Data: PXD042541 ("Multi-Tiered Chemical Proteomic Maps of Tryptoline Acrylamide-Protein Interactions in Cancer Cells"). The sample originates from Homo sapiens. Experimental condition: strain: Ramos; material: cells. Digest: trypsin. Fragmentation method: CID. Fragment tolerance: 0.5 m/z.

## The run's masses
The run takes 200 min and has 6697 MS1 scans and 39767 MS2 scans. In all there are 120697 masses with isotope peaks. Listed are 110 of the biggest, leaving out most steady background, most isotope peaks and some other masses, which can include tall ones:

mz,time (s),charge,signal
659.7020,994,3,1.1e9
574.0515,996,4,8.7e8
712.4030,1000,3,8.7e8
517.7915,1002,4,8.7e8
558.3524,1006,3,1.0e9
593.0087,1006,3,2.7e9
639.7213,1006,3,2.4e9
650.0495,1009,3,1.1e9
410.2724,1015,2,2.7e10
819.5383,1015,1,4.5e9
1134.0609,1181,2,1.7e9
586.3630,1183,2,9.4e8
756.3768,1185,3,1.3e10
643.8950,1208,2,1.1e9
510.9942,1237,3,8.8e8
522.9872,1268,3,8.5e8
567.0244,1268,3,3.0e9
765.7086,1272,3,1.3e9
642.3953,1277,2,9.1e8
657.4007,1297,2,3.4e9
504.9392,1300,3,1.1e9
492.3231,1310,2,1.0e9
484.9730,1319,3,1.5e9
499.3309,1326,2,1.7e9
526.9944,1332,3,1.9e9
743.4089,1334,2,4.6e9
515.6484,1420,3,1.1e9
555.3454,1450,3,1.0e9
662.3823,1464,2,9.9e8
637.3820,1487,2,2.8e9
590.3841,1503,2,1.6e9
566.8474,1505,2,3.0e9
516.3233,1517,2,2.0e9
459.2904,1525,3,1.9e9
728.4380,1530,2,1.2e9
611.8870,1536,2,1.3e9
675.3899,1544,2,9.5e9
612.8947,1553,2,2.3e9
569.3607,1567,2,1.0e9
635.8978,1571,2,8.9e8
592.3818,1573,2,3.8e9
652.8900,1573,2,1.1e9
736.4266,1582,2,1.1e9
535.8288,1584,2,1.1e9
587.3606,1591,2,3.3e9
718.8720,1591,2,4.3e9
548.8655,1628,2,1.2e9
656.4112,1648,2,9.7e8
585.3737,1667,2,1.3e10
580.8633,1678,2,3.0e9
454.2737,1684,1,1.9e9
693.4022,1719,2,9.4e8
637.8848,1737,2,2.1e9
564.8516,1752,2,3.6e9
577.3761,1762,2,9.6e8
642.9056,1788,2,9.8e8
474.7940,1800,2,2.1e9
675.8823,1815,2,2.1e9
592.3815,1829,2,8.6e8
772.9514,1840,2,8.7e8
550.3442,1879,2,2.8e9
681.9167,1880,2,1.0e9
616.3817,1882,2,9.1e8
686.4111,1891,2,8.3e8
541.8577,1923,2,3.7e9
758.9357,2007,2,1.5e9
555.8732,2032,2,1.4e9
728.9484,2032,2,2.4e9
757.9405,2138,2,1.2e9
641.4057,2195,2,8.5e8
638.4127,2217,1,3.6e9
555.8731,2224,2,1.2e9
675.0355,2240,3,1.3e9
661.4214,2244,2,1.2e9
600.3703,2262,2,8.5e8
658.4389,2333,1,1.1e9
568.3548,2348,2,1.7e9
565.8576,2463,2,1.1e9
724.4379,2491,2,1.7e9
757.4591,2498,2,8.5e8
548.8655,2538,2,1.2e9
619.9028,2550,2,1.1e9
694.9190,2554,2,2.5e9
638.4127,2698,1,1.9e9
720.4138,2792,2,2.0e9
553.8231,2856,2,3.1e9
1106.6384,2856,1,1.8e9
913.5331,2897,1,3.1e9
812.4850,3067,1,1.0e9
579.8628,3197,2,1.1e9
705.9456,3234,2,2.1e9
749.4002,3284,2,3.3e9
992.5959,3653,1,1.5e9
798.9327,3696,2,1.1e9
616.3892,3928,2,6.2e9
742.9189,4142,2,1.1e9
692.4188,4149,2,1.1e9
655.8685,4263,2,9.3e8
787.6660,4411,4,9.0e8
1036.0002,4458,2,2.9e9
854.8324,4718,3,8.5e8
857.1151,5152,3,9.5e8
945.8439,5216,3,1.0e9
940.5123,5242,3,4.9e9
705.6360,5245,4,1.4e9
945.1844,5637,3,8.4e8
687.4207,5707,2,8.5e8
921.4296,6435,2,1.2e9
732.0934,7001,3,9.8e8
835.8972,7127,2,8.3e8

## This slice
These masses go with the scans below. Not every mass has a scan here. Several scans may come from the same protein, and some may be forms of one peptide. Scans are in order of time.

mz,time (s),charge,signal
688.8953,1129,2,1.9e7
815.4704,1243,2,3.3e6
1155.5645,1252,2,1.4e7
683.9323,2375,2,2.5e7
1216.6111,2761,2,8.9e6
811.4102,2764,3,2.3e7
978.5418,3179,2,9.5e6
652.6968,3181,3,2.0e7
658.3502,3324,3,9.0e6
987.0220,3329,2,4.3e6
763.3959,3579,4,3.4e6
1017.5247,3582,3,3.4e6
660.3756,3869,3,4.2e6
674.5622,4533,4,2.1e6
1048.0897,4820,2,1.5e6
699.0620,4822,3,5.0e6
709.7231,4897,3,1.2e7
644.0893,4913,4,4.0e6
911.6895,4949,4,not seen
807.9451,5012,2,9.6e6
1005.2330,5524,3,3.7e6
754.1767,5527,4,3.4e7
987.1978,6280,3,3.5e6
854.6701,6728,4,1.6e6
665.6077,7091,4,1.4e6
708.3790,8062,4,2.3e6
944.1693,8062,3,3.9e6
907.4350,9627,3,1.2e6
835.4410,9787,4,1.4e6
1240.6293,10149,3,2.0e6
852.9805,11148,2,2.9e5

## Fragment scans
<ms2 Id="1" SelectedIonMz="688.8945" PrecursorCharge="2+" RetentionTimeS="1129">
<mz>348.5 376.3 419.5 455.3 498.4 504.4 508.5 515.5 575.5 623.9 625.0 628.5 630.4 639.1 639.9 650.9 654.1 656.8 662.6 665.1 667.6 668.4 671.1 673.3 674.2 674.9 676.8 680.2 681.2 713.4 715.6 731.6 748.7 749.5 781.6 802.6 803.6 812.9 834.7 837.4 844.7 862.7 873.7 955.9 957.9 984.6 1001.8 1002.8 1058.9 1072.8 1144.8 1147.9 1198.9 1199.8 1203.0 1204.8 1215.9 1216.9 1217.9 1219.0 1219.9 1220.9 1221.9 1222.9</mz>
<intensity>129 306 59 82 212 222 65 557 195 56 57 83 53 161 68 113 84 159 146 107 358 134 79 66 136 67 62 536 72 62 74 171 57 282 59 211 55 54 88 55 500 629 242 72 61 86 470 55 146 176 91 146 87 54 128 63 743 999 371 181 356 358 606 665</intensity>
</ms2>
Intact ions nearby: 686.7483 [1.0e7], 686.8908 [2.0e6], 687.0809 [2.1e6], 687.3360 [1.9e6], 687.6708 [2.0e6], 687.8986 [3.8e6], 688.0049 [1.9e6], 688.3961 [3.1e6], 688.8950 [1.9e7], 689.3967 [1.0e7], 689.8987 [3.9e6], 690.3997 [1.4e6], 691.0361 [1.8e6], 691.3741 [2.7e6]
Candidate sequences:
* (tmtpro)-AQASSIPVGSR | 0.99
Source protein: Tubulin-folding cofactor B (TBCB, Q99426)
Assignments:
ion	m/z
a1	348.5
b1	376.3
y5-NH3	498.4
b2	504.4
y5	515.5
b3	575.5
y6	628.5
b4	662.6
prec-H2O 2+	680.2
y7	715.6
b5-H2O	731.6
b5	749.5
y8	802.6
y8 M+1	803.6
b6-H2O	844.7
b6	862.7
y9	873.7
y10-NH3	984.6
y10	1001.8
y10 M+1	1002.8
b8	1058.9
b10	1203.0

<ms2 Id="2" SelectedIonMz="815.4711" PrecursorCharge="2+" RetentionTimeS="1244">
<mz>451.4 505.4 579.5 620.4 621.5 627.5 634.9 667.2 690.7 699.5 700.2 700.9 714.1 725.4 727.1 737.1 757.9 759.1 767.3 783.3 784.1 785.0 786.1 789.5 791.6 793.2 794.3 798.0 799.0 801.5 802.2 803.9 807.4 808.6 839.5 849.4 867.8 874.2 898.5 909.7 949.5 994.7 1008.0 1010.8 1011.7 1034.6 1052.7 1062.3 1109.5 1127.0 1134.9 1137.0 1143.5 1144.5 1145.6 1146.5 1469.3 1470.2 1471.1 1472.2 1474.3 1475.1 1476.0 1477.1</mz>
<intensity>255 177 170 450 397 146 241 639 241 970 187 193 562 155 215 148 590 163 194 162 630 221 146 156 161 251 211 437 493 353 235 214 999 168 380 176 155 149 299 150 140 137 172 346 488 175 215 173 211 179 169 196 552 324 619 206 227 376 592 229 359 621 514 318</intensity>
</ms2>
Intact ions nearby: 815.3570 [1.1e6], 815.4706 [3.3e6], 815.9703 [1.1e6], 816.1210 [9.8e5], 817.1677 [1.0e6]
Candidate sequences:
* (tmtpro)-SLDTTTQQK(tmtpro) | 0.90
Source protein: Little elongation complex subunit 2 (ICE2, Q659A1)
Assignments:
ion	m/z
y1	451.4
b2	505.4
y2	579.5
b3	620.4
y4-NH3	791.6
prec-NH3 2+	807.4
y5	909.7
y6	1010.8
b7-NH3	1034.6

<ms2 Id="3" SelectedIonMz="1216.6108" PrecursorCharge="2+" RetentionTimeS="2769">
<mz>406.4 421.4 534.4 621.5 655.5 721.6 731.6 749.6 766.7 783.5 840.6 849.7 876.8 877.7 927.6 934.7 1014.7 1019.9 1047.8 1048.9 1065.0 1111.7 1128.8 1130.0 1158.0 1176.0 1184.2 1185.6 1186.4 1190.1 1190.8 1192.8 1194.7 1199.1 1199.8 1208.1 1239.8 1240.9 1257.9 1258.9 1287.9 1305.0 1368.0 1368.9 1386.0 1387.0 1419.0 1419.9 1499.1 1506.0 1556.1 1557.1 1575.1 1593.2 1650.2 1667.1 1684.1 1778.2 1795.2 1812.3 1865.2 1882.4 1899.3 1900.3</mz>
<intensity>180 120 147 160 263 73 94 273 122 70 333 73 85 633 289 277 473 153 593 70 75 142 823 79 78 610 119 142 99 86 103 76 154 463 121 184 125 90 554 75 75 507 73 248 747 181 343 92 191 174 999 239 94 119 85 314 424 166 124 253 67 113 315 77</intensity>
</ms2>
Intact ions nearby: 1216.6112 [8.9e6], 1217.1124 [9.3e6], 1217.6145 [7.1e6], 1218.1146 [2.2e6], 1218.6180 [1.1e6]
Candidate sequences:
* (tmtpro)-TQSQQGLQENSSGQSFFVR | 0.99
Source protein: B-cell receptor CD22 (CD22, P20273)
Assignments:
ion	m/z
b1	406.4
y3	421.4
b2	534.4
b3	621.5
y5	655.5
a4	721.6
b4-H2O	731.6
b4	749.6
y6-NH3	766.7
y6	783.5
y7	840.6
a5	849.7
b5	877.7
y8	927.6
b6	934.7
y9	1014.7
a7	1019.9
b7	1047.8
b7 M+1	1048.9
y10-NH3	1111.7
y10	1128.8
y10 M+1	1130.0
b8-H2O	1158.0
b8	1176.0
y11-H2O	1239.8
y11-H2O M+1	1240.9
y11	1257.9
y11 M+1	1258.9
b9-NH3	1287.9
b9	1305.0
y12-H2O	1368.0
y12-NH3	1368.9
y12	1386.0
y12 M+1	1387.0
b10	1419.0
b10 M+1	1419.9
y13	1499.1
b11	1506.0
y14	1556.1
y14 M+1	1557.1
b12-H2O	1575.1
b12	1593.2
b13	1650.2
y15	1684.1
b14	1778.2
y16-NH3	1795.2
y16	1812.3
b15	1865.2
y17	1899.3
y17 M+1	1900.3

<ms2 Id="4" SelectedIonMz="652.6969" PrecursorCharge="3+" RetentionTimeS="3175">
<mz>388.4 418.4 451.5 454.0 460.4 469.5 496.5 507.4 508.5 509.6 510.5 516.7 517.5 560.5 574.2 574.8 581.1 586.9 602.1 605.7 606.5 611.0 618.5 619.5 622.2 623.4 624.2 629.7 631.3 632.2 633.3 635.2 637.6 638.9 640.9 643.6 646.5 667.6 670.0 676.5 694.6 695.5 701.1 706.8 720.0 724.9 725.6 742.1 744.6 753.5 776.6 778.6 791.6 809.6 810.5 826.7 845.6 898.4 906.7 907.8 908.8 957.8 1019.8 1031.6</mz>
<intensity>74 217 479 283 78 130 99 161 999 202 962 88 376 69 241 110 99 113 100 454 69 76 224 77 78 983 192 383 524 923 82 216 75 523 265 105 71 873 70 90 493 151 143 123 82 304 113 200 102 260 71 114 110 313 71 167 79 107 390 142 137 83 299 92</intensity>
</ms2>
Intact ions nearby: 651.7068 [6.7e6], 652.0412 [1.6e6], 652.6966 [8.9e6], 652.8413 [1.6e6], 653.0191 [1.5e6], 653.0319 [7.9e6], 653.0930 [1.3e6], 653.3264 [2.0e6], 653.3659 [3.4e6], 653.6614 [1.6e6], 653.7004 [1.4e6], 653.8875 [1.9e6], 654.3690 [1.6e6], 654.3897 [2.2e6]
Candidate sequences:
* (tmtpro)-IVTC(cam)QLQDADGK(tmtpro) | 0.99
Source protein: B-cell receptor CD22 (CD22, P20273)
Assignments:
ion	m/z
b1	418.4
y1	451.5
y6-H2O 2+	460.4
y6 2+	469.5
y2	508.5
y2 M+1	509.6
b6 2+	510.5
b2	517.5
b3	618.5
b3 M+1	619.5
y3	623.4
y3 M+1	624.2
b8 2+	632.2
b9 2+	667.6
y9 2+	670.0
y4	694.6
y4 M+1	695.5
b10 2+	724.9
b11-H2O 2+	744.6
b11 2+	753.5
b4	778.6
y5	809.6
y5 M+1	810.5
b5	906.7
b5 M+1	907.8
b6	1019.8

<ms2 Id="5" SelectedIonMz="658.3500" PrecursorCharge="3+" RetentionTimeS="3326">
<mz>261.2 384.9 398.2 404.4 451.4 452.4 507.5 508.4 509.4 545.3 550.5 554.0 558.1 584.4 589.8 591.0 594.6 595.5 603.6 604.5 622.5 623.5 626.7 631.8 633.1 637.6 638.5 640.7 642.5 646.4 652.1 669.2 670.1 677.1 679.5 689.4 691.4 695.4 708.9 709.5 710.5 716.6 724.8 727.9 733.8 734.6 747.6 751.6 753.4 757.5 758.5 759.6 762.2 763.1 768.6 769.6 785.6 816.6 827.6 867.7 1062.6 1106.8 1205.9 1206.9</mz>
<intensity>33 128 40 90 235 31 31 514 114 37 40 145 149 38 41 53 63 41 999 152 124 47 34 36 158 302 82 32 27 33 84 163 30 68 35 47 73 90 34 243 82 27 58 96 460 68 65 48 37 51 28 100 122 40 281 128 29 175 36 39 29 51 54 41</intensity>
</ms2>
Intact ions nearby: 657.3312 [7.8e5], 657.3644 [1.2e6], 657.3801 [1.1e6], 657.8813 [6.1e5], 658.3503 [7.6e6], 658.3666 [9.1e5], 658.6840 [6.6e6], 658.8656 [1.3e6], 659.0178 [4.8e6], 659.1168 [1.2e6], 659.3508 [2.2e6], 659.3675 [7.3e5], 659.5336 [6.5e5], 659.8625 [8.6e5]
Candidate sequences:
* (tmtpro)-VSMSPGDQVMEGK(tmtpro) | 0.99
Source protein: B-cell receptor CD22 (CD22, P20273)
Assignments:
ion	m/z
y4 2+	384.9
b1	404.4
y1	451.4
y1 M+1	452.4
y2	508.4
y2 M+1	509.4
b8 2+	554.0
y8 2+	584.4
b9 2+	603.6
b3	622.5
b3 M+1	623.5
y9 2+	633.1
y3	637.6
y3 M+1	638.5
b10 2+	669.2
b4	709.5
b4 M+1	710.5
b11 2+	733.8
y4-NH3	751.6
b12 2+	762.2
y4	768.6
y4 M+1	769.6
y12 2+	785.6
y5	867.7
b8	1106.8
b9	1205.9
b9 M+1	1206.9

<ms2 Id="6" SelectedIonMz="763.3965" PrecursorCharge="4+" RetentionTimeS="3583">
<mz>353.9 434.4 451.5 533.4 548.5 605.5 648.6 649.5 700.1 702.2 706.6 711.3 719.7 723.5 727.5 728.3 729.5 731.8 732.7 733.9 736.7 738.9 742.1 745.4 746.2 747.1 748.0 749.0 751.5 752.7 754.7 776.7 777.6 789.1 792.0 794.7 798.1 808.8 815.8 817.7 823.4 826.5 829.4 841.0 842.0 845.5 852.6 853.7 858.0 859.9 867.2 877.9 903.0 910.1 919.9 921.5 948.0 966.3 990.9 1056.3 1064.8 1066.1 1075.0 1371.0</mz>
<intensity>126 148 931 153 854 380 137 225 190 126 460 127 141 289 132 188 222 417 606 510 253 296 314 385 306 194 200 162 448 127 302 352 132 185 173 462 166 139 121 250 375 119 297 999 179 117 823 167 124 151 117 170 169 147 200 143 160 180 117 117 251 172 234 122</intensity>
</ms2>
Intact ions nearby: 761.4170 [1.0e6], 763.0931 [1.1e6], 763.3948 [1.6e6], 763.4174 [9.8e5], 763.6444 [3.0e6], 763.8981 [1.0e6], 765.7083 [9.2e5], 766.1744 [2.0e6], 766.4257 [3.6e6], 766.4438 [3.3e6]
Candidate sequences:
* (tmtpro)-EPGYTPPGAGNQNPPGM(ox)YPVTGPK(tmtpro) | 0.99
Source protein: Lipoma-preferred partner (LPP, Q93052)
Assignments:
ion	m/z
y4 2+	353.9
b1	434.4
y1	451.5
y7 2+	533.4
y2	548.5
y3	605.5
y4	706.6
y11 2+	732.7
b4	751.5
b4 M+1	752.7
b13 2+	794.7
b5	852.6
b18 2+	1075.0

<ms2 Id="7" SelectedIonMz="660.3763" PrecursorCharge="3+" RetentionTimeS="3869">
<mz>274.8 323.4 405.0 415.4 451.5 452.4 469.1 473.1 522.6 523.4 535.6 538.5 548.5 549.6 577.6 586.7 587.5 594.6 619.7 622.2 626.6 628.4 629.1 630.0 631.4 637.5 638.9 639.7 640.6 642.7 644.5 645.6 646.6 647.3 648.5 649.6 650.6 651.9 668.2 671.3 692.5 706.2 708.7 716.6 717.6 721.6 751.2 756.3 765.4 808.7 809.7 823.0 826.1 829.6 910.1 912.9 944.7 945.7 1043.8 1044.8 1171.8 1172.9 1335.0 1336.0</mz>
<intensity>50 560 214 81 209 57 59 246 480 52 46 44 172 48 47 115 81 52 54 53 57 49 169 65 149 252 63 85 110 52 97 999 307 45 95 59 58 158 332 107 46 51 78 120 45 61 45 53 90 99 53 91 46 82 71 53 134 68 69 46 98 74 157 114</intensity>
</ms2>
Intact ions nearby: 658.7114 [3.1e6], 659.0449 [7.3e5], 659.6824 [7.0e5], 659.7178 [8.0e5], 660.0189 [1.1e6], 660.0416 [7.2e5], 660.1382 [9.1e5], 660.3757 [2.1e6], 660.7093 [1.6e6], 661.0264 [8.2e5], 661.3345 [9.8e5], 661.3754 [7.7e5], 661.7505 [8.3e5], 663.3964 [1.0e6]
Candidate sequences:
* (tmtpro)-GPGAELDVQYPPK(tmtpro) | 0.99
Source protein: B-cell receptor CD22 (CD22, P20273)
Assignments:
ion	m/z
y2 2+	274.8
y3 2+	323.4
y4 2+	405.0
b6 2+	415.4
y1	451.5
y1 M+1	452.4
y5 2+	469.1
b7 2+	473.1
b8 2+	522.6
y2	548.5
y2 M+1	549.6
b9-H2O 2+	577.6
b9 2+	586.7
y3	645.6
y3 M+1	646.6
b10 2+	668.2
b5	716.6
b5 M+1	717.6
b12-H2O 2+	756.3
y4	808.7
b6	829.6
b7	944.7
b7 M+1	945.7
b8	1043.8
b8 M+1	1044.8
b9	1171.8
b9 M+1	1172.9
b10	1335.0
b10 M+1	1336.0

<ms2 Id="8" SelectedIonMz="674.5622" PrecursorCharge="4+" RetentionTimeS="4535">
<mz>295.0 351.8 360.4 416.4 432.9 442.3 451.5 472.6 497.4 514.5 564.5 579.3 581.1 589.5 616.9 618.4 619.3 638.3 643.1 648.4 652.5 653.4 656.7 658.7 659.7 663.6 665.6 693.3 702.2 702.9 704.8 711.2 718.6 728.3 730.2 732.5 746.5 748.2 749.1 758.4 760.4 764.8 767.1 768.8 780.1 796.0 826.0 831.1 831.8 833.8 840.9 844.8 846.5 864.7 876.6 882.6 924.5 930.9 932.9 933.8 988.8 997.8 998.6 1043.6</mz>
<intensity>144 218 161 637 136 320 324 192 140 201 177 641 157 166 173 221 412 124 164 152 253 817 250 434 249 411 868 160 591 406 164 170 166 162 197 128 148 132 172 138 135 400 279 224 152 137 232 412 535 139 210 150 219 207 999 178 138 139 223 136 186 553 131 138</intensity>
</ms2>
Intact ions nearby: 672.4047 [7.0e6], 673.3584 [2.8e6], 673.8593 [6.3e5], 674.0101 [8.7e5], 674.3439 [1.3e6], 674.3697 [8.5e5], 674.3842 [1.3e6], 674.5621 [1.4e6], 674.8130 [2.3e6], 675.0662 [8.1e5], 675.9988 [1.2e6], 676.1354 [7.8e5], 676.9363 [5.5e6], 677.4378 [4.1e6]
Candidate sequences:
* (tmtpro)-HFIEITDDQFDFHTYC(cam)M(ox)R | 0.99
Source protein: N-alpha-acetyltransferase 15, NatA auxiliary subunit (NAA15, Q9BXJ9)
Assignments:
ion	m/z
b3 2+	351.8
b4 2+	416.4
b1	442.3
b7 2+	581.1
b2	589.5
y15 3+	665.6
b9 2+	702.9
b10-H2O 2+	767.1
y12 2+	826.0
b11 2+	833.8
y13 2+	876.6
y14 2+	932.9
y15 2+	997.8

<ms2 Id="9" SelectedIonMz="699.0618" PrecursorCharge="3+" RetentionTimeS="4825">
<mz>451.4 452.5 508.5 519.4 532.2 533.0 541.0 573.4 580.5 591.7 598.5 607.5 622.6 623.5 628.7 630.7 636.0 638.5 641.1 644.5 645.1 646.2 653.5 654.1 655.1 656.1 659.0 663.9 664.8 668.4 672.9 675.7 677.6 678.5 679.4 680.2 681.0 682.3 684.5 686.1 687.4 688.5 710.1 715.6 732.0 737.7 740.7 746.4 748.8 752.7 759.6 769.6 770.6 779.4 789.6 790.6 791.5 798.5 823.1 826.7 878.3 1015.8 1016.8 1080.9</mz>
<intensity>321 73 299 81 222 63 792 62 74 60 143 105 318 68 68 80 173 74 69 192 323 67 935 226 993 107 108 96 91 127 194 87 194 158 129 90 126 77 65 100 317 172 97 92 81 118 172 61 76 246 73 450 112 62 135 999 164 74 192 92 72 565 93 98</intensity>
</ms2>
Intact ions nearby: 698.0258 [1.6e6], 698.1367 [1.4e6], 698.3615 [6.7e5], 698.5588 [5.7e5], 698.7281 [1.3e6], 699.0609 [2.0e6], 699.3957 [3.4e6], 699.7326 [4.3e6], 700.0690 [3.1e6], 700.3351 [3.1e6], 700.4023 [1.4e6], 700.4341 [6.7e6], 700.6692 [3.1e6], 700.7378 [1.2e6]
Candidate sequences:
* (tmtpro)-AGEDIPQPTIFNGK(tmtpro) | 0.99
Source protein: Chromatin-remodeling ATPase INO80 (INO80, Q9ULG1)
Assignments:
ion	m/z
y1	451.4
y1 M+1	452.5
y2	508.5
y7 2+	541.0
b9-H2O 2+	598.5
b9 2+	607.5
y3	622.6
y3 M+1	623.5
y9 2+	653.5
b10-H2O 2+	655.1
b10 2+	663.9
y10 2+	710.1
b11 2+	737.7
y4	769.6
y4 M+1	770.6
b5	790.6
b5 M+1	791.5
b13 2+ or y12-H2O 2+	823.1
b7	1015.8
b7 M+1	1016.8
y7	1080.9

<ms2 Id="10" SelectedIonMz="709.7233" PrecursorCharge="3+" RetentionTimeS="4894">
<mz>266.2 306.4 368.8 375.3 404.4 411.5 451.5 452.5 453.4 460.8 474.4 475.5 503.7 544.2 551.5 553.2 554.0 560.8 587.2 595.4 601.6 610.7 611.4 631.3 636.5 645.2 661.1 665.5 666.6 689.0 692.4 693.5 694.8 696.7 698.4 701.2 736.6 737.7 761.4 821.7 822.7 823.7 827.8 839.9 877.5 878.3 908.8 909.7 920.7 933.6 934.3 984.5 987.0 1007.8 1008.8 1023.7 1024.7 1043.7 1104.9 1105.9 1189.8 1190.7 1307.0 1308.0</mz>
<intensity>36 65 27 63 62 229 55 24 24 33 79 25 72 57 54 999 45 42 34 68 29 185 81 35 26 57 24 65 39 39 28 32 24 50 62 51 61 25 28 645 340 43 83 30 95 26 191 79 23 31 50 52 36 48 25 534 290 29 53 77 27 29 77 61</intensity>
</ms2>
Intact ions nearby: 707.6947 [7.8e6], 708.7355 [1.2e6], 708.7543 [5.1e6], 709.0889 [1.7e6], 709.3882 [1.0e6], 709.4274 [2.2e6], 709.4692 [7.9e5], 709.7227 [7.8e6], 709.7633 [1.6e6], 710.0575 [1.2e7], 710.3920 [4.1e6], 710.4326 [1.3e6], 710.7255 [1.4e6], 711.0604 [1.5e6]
Candidate sequences:
* (tmtpro)-VFNAGDDPSVPLHVLSR | 0.99
Source protein: Protein phosphatase 1 regulatory subunit 3D (PPP1R3D, O95685)
Assignments:
ion	m/z
y3	375.3
b1	404.4
y7 2+	411.5
y4	474.4
y4 M+1	475.5
b2	551.5
y10 2+	553.2
y11 2+	610.7
b3	665.5
y13 2+	696.7
b4	736.6
b4 M+1	737.7
y7	821.7
y7 M+1	822.7
b13 2+	827.8
b14 2+	877.5
b6	908.8
b6 M+1	909.7
y8	920.7
y9	1007.8
y9 M+1	1008.8
b7	1023.7
b7 M+1	1024.7
y10	1104.9
b10	1307.0
b10 M+1	1308.0

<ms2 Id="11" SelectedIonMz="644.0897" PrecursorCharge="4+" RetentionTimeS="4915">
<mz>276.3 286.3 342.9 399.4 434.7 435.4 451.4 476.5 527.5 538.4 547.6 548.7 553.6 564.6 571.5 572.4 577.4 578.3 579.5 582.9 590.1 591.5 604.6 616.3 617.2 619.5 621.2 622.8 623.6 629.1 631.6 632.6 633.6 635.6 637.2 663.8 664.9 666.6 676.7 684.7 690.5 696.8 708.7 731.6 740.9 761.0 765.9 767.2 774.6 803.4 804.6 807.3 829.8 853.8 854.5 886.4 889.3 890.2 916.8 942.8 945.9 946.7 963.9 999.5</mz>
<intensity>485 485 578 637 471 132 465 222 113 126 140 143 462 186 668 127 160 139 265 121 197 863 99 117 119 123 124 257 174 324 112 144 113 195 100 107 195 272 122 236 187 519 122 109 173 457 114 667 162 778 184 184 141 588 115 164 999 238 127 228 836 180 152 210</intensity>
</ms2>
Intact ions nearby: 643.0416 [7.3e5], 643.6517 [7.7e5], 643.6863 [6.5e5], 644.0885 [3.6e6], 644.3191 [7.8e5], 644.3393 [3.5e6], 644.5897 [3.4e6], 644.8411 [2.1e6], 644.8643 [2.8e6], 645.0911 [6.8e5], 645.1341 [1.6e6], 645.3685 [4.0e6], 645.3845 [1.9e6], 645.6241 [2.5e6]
Candidate sequences:
* (tmtpro)-EHILATGSYDEHILLWDTR | 0.99
Source protein: Diphthine methyltransferase (DPH7, Q9BTV6)
Assignments:
ion	m/z
y2	276.3
b2 2+	286.3
b3 2+	342.9
b4 2+	399.4
b12 3+ or b2-H2O	553.6
b2	571.5
b2 M+1	572.4
y4	577.4
b14 3+	629.1
b3-H2O or b15 3+	666.6
b3	684.7
y5	690.5
b10 2+	696.8
b11 2+	761.0
b17 3+	767.2
y12 2+	774.6
b12 2+	829.8
y14 2+	853.8
b13 2+	886.4
y15 2+	889.3
y7	916.8
b14 2+	942.8
y16 2+	945.9
b15 2+	999.5

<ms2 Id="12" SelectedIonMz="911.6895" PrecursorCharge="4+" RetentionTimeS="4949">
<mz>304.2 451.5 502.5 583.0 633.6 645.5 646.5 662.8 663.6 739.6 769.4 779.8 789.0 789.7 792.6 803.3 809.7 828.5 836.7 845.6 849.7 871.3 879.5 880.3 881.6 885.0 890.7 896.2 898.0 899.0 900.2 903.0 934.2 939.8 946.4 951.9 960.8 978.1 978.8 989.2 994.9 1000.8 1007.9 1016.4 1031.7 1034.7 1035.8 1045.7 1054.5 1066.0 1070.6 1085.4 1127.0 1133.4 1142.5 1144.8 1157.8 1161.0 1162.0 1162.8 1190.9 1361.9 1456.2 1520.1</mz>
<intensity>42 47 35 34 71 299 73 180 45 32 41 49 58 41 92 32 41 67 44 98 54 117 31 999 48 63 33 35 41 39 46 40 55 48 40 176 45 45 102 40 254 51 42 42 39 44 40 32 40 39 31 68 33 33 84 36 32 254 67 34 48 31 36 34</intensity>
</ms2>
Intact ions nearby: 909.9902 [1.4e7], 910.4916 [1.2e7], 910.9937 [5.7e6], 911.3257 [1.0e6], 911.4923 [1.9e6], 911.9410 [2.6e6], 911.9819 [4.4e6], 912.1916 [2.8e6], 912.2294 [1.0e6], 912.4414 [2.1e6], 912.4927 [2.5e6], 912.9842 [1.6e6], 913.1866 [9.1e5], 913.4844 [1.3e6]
Candidate sequences:
* (tmtpro)-AYC(cam)EPC(cam)YINTLEQC(cam)NVC(cam)SK(tmtpro)PIMER | 0.99
Source protein: Lipoma-preferred partner (LPP, Q93052)
Assignments:
ion	m/z
y2	304.2
y5	645.5
y5 M+1	646.5
y8 2+	662.8
b4	828.5
b11 2+	845.6
y13 2+	978.1
y14 2+	1034.7
y16 2+	1142.5
b16 2+	1161.0

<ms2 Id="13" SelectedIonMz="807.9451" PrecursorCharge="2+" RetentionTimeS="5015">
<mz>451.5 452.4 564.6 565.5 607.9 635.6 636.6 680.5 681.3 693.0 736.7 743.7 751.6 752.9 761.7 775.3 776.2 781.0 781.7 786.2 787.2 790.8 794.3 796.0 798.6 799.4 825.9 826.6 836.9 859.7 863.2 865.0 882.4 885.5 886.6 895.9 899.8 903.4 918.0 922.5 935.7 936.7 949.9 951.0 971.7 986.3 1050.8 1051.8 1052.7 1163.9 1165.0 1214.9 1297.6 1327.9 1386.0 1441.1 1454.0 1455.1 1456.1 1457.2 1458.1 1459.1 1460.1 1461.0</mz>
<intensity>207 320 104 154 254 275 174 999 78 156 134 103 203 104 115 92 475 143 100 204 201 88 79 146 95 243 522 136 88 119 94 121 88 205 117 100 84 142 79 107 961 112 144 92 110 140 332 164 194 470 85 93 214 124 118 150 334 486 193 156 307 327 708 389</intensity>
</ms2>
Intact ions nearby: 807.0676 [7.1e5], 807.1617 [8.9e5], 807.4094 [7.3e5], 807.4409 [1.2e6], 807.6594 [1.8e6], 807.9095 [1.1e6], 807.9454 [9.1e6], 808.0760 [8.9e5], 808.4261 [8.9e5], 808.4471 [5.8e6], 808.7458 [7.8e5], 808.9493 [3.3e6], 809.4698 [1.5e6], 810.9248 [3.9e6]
Candidate sequences:
* (tmtpro)-FIDEQNYILR | 0.99
Source protein: PAX-interacting protein 1 (PAXIP1, Q6ZW49)
Assignments:
ion	m/z
b1	452.4
y4	564.6
b2	565.5
b3	680.5
b3 M+1	681.3
a4	781.7
y7	935.7
y7 M+1	936.7
y8	1050.8
y9	1163.9
y9 M+1	1165.0
b8	1327.9
b9	1441.1

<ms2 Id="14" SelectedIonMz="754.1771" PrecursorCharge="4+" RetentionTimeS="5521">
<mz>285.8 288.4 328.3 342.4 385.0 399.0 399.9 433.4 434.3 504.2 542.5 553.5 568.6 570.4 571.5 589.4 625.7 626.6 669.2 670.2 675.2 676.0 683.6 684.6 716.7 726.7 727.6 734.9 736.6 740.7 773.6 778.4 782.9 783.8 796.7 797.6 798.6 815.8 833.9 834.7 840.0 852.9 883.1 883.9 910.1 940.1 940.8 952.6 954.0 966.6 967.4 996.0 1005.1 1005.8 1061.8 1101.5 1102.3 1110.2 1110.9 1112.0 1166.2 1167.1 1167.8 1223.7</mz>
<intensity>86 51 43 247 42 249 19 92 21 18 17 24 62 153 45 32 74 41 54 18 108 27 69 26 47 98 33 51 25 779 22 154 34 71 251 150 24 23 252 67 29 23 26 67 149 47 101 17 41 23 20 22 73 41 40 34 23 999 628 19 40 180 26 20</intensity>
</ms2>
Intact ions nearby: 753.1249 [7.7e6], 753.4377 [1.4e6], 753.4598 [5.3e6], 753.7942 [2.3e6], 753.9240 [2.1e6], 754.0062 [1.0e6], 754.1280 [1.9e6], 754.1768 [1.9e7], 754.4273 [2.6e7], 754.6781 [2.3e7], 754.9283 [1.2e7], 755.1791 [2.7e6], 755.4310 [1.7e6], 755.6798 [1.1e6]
Candidate sequences:
* (tmtpro)-QHIIPLENVTIDSIK(tmtpro)DEGDLR | 0.99
Source protein: Pleckstrin homology domain-containing family F member 2 (PLEKHF2, Q9H8W4)
Assignments:
ion	m/z
b2 2+	285.8
y2	288.4
b3 2+	342.4
b4 2+	399.0
b1	433.4
b1 M+1	434.3
b2-NH3	553.5
b2	570.4
y5	589.4
b9 2+	675.2
b3	683.6
b3 M+1	684.6
y10 2+	726.7
b4	796.7
b4 M+1	797.6
y12 2+	833.9
y18 2+	1166.2

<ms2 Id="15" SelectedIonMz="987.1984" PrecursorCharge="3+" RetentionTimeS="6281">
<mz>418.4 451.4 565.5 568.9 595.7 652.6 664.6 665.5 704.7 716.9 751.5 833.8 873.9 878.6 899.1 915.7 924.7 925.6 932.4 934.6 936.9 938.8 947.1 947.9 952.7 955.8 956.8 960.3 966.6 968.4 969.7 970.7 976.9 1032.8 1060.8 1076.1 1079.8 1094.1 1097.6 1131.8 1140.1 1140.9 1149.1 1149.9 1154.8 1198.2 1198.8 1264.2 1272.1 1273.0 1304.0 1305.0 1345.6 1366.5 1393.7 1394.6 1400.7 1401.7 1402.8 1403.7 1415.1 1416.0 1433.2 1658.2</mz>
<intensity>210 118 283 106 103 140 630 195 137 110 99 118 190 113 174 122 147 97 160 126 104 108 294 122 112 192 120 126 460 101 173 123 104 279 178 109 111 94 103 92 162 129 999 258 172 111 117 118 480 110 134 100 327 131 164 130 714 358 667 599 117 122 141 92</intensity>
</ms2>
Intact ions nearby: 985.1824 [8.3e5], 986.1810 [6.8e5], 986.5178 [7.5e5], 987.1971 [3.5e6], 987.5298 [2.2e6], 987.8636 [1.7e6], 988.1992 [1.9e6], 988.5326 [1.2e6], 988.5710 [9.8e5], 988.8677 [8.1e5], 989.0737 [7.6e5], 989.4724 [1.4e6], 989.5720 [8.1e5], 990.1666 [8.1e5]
Candidate sequences:
* (tmtpro)-LFVPYTEMEIENEQVEK(tmtpro)PR | 0.99
Source protein: Rab proteins geranylgeranyltransferase component A 1 (CHM, P24386)
Assignments:
ion	m/z
b1	418.4
b2	565.5
y7 2+	595.7
y8 2+	652.6
b3	664.6
b3 M+1	665.5
y5-NH3	915.7
b5	924.7
b5 M+1	925.6
y13 2+	968.4
y6	1060.8
y16 2+	1149.1
b7	1154.8
y17 2+	1198.2
y18 2+	1272.1
b18 2+	1393.7

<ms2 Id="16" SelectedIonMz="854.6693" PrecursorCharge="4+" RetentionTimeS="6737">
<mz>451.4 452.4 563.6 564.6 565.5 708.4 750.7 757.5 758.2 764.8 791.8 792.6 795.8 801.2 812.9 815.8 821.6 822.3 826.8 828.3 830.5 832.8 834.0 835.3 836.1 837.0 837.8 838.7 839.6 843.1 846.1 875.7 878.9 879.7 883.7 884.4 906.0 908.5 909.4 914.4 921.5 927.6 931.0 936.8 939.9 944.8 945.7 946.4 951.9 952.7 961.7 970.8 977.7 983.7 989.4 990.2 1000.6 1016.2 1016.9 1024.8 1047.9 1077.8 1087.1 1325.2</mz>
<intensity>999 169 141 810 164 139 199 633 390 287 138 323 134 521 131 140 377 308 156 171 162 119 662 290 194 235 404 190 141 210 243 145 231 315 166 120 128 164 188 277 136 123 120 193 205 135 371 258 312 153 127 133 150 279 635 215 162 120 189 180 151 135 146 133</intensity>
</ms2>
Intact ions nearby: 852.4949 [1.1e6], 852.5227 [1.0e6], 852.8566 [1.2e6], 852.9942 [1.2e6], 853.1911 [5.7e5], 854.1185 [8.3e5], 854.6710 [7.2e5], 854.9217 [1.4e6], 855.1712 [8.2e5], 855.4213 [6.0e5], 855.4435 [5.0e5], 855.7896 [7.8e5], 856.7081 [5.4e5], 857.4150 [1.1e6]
Candidate sequences:
* (tmtpro)-EGDSVTMTC(cam)EVSSSNPEYTTVSWLK(tmtpro) | 0.90
Source protein: B-cell receptor CD22 (CD22, P20273)
Assignments:
ion	m/z
y1	451.4
y1 M+1	452.4
y2	564.6
y2 M+1	565.5
y3	750.7
b5	792.6
b12 2+	801.2
y11 2+	821.6
y4	837.8
y4 M+1	838.7
y13 2+	908.5
y5	936.8
y14 2+	951.9
b7	1024.8

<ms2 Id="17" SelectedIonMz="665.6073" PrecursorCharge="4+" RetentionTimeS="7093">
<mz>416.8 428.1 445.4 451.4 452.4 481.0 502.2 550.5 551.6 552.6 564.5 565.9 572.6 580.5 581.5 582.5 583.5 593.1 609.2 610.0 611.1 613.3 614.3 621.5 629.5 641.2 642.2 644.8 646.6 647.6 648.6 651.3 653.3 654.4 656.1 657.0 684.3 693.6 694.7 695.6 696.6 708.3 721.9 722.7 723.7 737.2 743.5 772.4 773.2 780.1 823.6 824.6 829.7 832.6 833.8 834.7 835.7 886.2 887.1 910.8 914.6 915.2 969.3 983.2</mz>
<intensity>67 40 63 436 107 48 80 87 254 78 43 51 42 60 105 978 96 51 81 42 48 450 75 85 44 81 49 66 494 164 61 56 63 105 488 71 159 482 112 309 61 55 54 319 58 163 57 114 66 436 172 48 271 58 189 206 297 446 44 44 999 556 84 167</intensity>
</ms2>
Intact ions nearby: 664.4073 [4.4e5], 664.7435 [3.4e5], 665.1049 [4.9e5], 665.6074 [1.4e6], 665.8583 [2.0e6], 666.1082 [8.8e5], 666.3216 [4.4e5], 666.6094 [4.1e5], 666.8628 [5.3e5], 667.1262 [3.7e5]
Candidate sequences:
* (tmtpro)-LFEEFRDSDDVLGHIMK(tmtpro) | 0.99
Source protein: Protein timeless homolog (TIMELESS, Q9UNS1)
Assignments:
ion	m/z
y1	451.4
y1 M+1	452.4
y7 2+	551.6
y2	582.5
y2 M+1	583.5
y8 2+	609.2
y13 3+	613.3
b7 2+	621.5
b14 3+ or b8-H2O 2+	656.1
y3	695.6
y3 M+1	696.6
b9 2+	722.7
b16 3+	737.2
b10 2+	780.1
b4	823.6
b4 M+1	824.6
b11 2+	829.7
y4	832.6
b12 2+	886.2
b13 2+	914.6
b14 2+	983.2

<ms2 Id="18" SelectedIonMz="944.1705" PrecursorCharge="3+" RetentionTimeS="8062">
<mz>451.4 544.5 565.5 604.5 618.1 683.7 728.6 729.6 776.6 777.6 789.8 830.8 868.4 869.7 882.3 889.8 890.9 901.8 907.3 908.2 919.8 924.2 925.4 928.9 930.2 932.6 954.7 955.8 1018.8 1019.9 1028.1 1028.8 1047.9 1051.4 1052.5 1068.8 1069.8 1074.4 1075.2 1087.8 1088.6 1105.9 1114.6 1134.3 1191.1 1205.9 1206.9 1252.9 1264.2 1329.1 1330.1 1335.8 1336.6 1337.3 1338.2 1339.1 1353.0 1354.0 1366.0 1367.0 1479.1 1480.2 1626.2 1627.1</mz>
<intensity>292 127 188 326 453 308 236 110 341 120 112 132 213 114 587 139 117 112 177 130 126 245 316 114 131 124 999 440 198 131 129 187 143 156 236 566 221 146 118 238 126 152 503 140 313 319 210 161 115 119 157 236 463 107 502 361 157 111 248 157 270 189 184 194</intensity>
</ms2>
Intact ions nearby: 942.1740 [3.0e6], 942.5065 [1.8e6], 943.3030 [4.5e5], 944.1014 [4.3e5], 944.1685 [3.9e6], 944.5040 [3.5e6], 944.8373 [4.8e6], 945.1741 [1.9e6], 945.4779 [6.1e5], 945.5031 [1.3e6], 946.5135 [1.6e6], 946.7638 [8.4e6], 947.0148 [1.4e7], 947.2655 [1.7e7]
Candidate sequences:
* (tmtpro)-ALDGDLESFILFHNPEYNK(tmtpro) | 0.99
Source protein: B-cell receptor CD22 (CD22, P20273)
Assignments:
ion	m/z
y1	451.4
y2	565.5
b3	604.5
b9-H2O 2+	618.1
b10 2+	683.7
y3	728.6
y3 M+1	729.6
b5	776.6
b5 M+1	777.6
b13 2+	882.3
b6	889.8
y12 2+	907.3
b14-H2O 2+	930.2
y5	954.7
y5 M+1	955.8
b7	1018.8
b7 M+1	1019.9
y14 2+	1028.1
b16 2+	1052.5
y6	1068.8
y6 M+1	1069.8
b8-H2O	1087.8
b8-H2O M+1	1088.6
y16 2+	1114.6
b18 2+	1191.1
y7	1205.9
y7 M+1	1206.9
b9	1252.9
y8-NH3	1335.8
y8	1353.0
y8 M+1	1354.0
b10	1366.0
b10 M+1	1367.0
b11	1479.1
b11 M+1	1480.2
b12	1626.2
b12 M+1	1627.1

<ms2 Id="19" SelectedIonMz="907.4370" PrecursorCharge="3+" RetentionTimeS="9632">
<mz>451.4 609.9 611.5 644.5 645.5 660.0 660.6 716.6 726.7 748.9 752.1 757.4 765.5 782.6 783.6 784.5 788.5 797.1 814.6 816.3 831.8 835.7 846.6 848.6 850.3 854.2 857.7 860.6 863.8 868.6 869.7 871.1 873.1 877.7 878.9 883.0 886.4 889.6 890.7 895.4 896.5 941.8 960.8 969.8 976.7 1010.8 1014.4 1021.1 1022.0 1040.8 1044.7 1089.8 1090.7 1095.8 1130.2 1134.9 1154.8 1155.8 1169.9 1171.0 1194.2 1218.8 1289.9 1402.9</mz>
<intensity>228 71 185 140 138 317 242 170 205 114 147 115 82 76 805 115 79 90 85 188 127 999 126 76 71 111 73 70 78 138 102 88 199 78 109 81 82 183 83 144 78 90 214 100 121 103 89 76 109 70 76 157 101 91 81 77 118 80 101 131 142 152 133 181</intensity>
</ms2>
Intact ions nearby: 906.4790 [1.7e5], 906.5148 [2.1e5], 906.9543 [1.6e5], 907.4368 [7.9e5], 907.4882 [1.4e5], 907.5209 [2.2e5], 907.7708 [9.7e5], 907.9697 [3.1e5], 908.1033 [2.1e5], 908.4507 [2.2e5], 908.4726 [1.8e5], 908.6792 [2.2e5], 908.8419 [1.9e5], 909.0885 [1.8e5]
Candidate sequences:
* NLQTC(cam)MEVLEALYDGSLGDC(cam)K(tmtpro) | 0.99
Source protein: N-alpha-acetyltransferase 15, NatA auxiliary subunit (NAA15, Q9BXJ9)
Assignments:
ion	m/z
y1	451.4
b10 2+	609.9
y2	611.5
y9 2+	660.0
y10 2+	716.6
y3	726.7
y11 2+	752.1
y4-H2O	765.5
y4	783.6
y4 M+1	784.5
y13 2+	873.1
b7	877.7
b17-H2O 2+	960.8
b17 2+	969.8
b8	976.7
y7	1040.8
b9	1089.8
b9 M+1	1090.7
b10	1218.8
b11	1289.9
b12	1402.9

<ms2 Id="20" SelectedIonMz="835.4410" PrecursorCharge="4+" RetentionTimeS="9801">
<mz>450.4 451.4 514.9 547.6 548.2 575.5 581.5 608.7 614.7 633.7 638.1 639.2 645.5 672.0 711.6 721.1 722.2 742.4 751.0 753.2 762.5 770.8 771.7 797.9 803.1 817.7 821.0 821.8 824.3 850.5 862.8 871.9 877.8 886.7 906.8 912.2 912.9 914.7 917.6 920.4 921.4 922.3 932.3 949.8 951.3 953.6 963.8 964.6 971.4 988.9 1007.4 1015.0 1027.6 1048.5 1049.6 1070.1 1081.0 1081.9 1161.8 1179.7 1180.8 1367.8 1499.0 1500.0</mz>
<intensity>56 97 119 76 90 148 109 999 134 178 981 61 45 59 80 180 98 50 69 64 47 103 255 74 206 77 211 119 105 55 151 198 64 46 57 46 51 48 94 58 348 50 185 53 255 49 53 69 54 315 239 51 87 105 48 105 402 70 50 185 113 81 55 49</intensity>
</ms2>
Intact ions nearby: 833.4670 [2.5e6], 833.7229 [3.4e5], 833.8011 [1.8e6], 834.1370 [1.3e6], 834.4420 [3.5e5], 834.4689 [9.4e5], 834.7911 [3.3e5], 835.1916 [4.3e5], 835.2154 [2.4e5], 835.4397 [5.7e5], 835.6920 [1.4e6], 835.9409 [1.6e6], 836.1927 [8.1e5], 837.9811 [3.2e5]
Candidate sequences:
* (tmtpro)-YGAFVK(tmtpro)PAVVTVGDFPEEDYGLDEI | 0.90
Source protein: Tubulin-folding cofactor B (TBCB, Q99426)
Assignments:
ion	m/z
b6 2+	638.1
b9 2+	771.7
b10 2+	821.0
y7	824.3
b11 2+	871.9
b12-H2O 2+	912.2
b12 2+	921.4
b13 2+	949.8
b14 2+	1007.4
b15 2+	1081.0
y10	1179.7
y10 M+1	1180.8

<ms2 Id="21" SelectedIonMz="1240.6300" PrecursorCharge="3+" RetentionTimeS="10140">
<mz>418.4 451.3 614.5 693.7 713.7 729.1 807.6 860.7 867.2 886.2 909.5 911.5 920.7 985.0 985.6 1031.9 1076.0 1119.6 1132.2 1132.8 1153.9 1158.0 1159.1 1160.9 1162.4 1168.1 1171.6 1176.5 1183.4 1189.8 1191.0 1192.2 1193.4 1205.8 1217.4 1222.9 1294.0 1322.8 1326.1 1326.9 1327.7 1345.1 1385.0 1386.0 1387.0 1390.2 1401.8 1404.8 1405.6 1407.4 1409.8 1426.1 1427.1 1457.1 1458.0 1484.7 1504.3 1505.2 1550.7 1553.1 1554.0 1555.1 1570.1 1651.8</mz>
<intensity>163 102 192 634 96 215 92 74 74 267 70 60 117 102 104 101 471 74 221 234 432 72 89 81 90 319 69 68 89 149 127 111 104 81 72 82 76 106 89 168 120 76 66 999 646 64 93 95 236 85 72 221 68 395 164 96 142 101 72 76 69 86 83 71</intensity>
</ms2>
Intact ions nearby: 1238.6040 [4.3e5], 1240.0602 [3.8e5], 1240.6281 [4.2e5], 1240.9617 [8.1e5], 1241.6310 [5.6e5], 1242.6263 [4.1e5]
Candidate sequences:
* (tmtpro)-LPYELQDYVEDTSEYLAPQEGNFVYK(tmtpro) selected as M+1 | 0.85
* (tmtpro)-LPYELQ(deam)DYVEDTSEYLAPQEGNFVYK(tmtpro) | 0.10
Source protein: Little elongation complex subunit 2 (ICE2, Q659A1)
Assignments, taking the likeliest candidate:
ion	m/z
b1	418.4
y1	451.3
y2	614.5
y9 2+	693.7
y3	713.7
y10 2+	729.1
b4	807.6
y4	860.7
y12 2+	867.2
b12 2+	886.2
b5	920.7
y6	1031.9
b15 2+	1076.0
b16 2+	1132.2
y7	1160.9
b8	1326.9
b8 M+1	1327.7
b20 2+	1345.1
y9	1386.0
y9 M+1	1387.0
b9	1426.1
b9 M+1	1427.1
y10 or y22 2+	1457.1
b10	1555.1
y11	1570.1

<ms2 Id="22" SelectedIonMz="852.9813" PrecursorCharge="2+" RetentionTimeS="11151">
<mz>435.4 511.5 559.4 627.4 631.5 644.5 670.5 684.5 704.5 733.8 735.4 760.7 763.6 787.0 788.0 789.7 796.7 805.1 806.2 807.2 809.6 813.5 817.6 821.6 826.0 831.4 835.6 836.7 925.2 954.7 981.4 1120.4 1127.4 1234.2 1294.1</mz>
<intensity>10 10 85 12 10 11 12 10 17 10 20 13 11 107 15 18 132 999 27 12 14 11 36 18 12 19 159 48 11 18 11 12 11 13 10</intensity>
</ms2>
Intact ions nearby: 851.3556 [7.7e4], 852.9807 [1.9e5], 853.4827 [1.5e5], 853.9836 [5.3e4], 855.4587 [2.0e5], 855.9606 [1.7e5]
Candidate sequences: no peptide assigned

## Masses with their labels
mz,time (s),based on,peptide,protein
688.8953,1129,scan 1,(tmtpro)-AQASSIPVGSR,TBCB
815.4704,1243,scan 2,(tmtpro)-SLDTTTQQK(tmtpro),ICE2
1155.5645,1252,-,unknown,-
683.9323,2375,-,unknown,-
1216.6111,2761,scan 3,(tmtpro)-TQSQQGLQENSSGQSFFVR,CD22
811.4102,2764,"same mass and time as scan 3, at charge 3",(tmtpro)-TQSQQGLQENSSGQSFFVR,CD22
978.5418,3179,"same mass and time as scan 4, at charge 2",(tmtpro)-IVTC(cam)QLQDADGK(tmtpro),CD22
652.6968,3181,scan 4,(tmtpro)-IVTC(cam)QLQDADGK(tmtpro),CD22
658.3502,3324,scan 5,(tmtpro)-VSMSPGDQVMEGK(tmtpro),CD22
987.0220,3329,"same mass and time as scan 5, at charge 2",(tmtpro)-VSMSPGDQVMEGK(tmtpro),CD22
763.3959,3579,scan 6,(tmtpro)-EPGYTPPGAGNQNPPGM(ox)YPVTGPK(tmtpro),LPP
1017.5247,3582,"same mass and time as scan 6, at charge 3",(tmtpro)-EPGYTPPGAGNQNPPGM(ox)YPVTGPK(tmtpro),LPP
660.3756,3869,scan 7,(tmtpro)-GPGAELDVQYPPK(tmtpro),CD22
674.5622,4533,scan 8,(tmtpro)-HFIEITDDQFDFHTYC(cam)M(ox)R,NAA15
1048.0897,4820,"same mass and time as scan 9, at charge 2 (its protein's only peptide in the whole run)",(tmtpro)-AGEDIPQPTIFNGK(tmtpro),INO80 (rests on one peptide)
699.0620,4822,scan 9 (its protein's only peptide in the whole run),(tmtpro)-AGEDIPQPTIFNGK(tmtpro),INO80 (rests on one peptide)
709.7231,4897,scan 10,(tmtpro)-VFNAGDDPSVPLHVLSR,PPP1R3D
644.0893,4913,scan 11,(tmtpro)-EHILATGSYDEHILLWDTR,DPH7
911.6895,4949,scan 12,(tmtpro)-AYC(cam)EPC(cam)YINTLEQC(cam)NVC(cam)SK(tmtpro)PIMER,LPP
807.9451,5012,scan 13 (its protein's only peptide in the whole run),(tmtpro)-FIDEQNYILR,PAXIP1 (rests on one peptide)
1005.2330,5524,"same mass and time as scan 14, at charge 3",(tmtpro)-QHIIPLENVTIDSIK(tmtpro)DEGDLR,PLEKHF2
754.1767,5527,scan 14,(tmtpro)-QHIIPLENVTIDSIK(tmtpro)DEGDLR,PLEKHF2
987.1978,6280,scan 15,(tmtpro)-LFVPYTEMEIENEQVEK(tmtpro)PR,CHM
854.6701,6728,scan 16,(tmtpro)-EGDSVTMTC(cam)EVSSSNPEYTTVSWLK(tmtpro),CD22
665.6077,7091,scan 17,(tmtpro)-LFEEFRDSDDVLGHIMK(tmtpro),TIMELESS
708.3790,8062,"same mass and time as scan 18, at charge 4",(tmtpro)-ALDGDLESFILFHNPEYNK(tmtpro),CD22
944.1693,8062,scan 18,(tmtpro)-ALDGDLESFILFHNPEYNK(tmtpro),CD22
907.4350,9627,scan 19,NLQTC(cam)MEVLEALYDGSLGDC(cam)K(tmtpro),NAA15
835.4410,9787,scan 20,(tmtpro)-YGAFVK(tmtpro)PAVVTVGDFPEEDYGLDEI,TBCB
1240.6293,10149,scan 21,(tmtpro)-LPYELQDYVEDTSEYLAPQEGNFVYK(tmtpro) selected as M+1,ICE2
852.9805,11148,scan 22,unknown,-

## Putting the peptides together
- Scans 1 and 20: 2 peptides of Tubulin-folding cofactor B (TBCB, Q99426). These scans cover residues 154-164 and 220-244 of its 244 residues.
- Scans 2 and 21: 2 peptides of Little elongation complex subunit 2 (ICE2, Q659A1). These scans cover residues 708-733 and 932-940 of its 982 residues.
- Scans 3, 4, 5, 7, 16 and 18: 6 peptides of B-cell receptor CD22 (CD22, P20273). These scans cover residues 48-66, 216-227, 257-281, 408-420, 598-610 and 715-733 of its 847 residues.
- Scans 6 and 12: 2 peptides of Lipoma-preferred partner (LPP, Q93052). These scans cover residues 329-352 and 463-486 of its 612 residues.
- Scans 8 and 19: 2 peptides of N-alpha-acetyltransferase 15, NatA auxiliary subunit (NAA15, Q9BXJ9). These scans cover residues 514-531 and 798-818 of its 866 residues.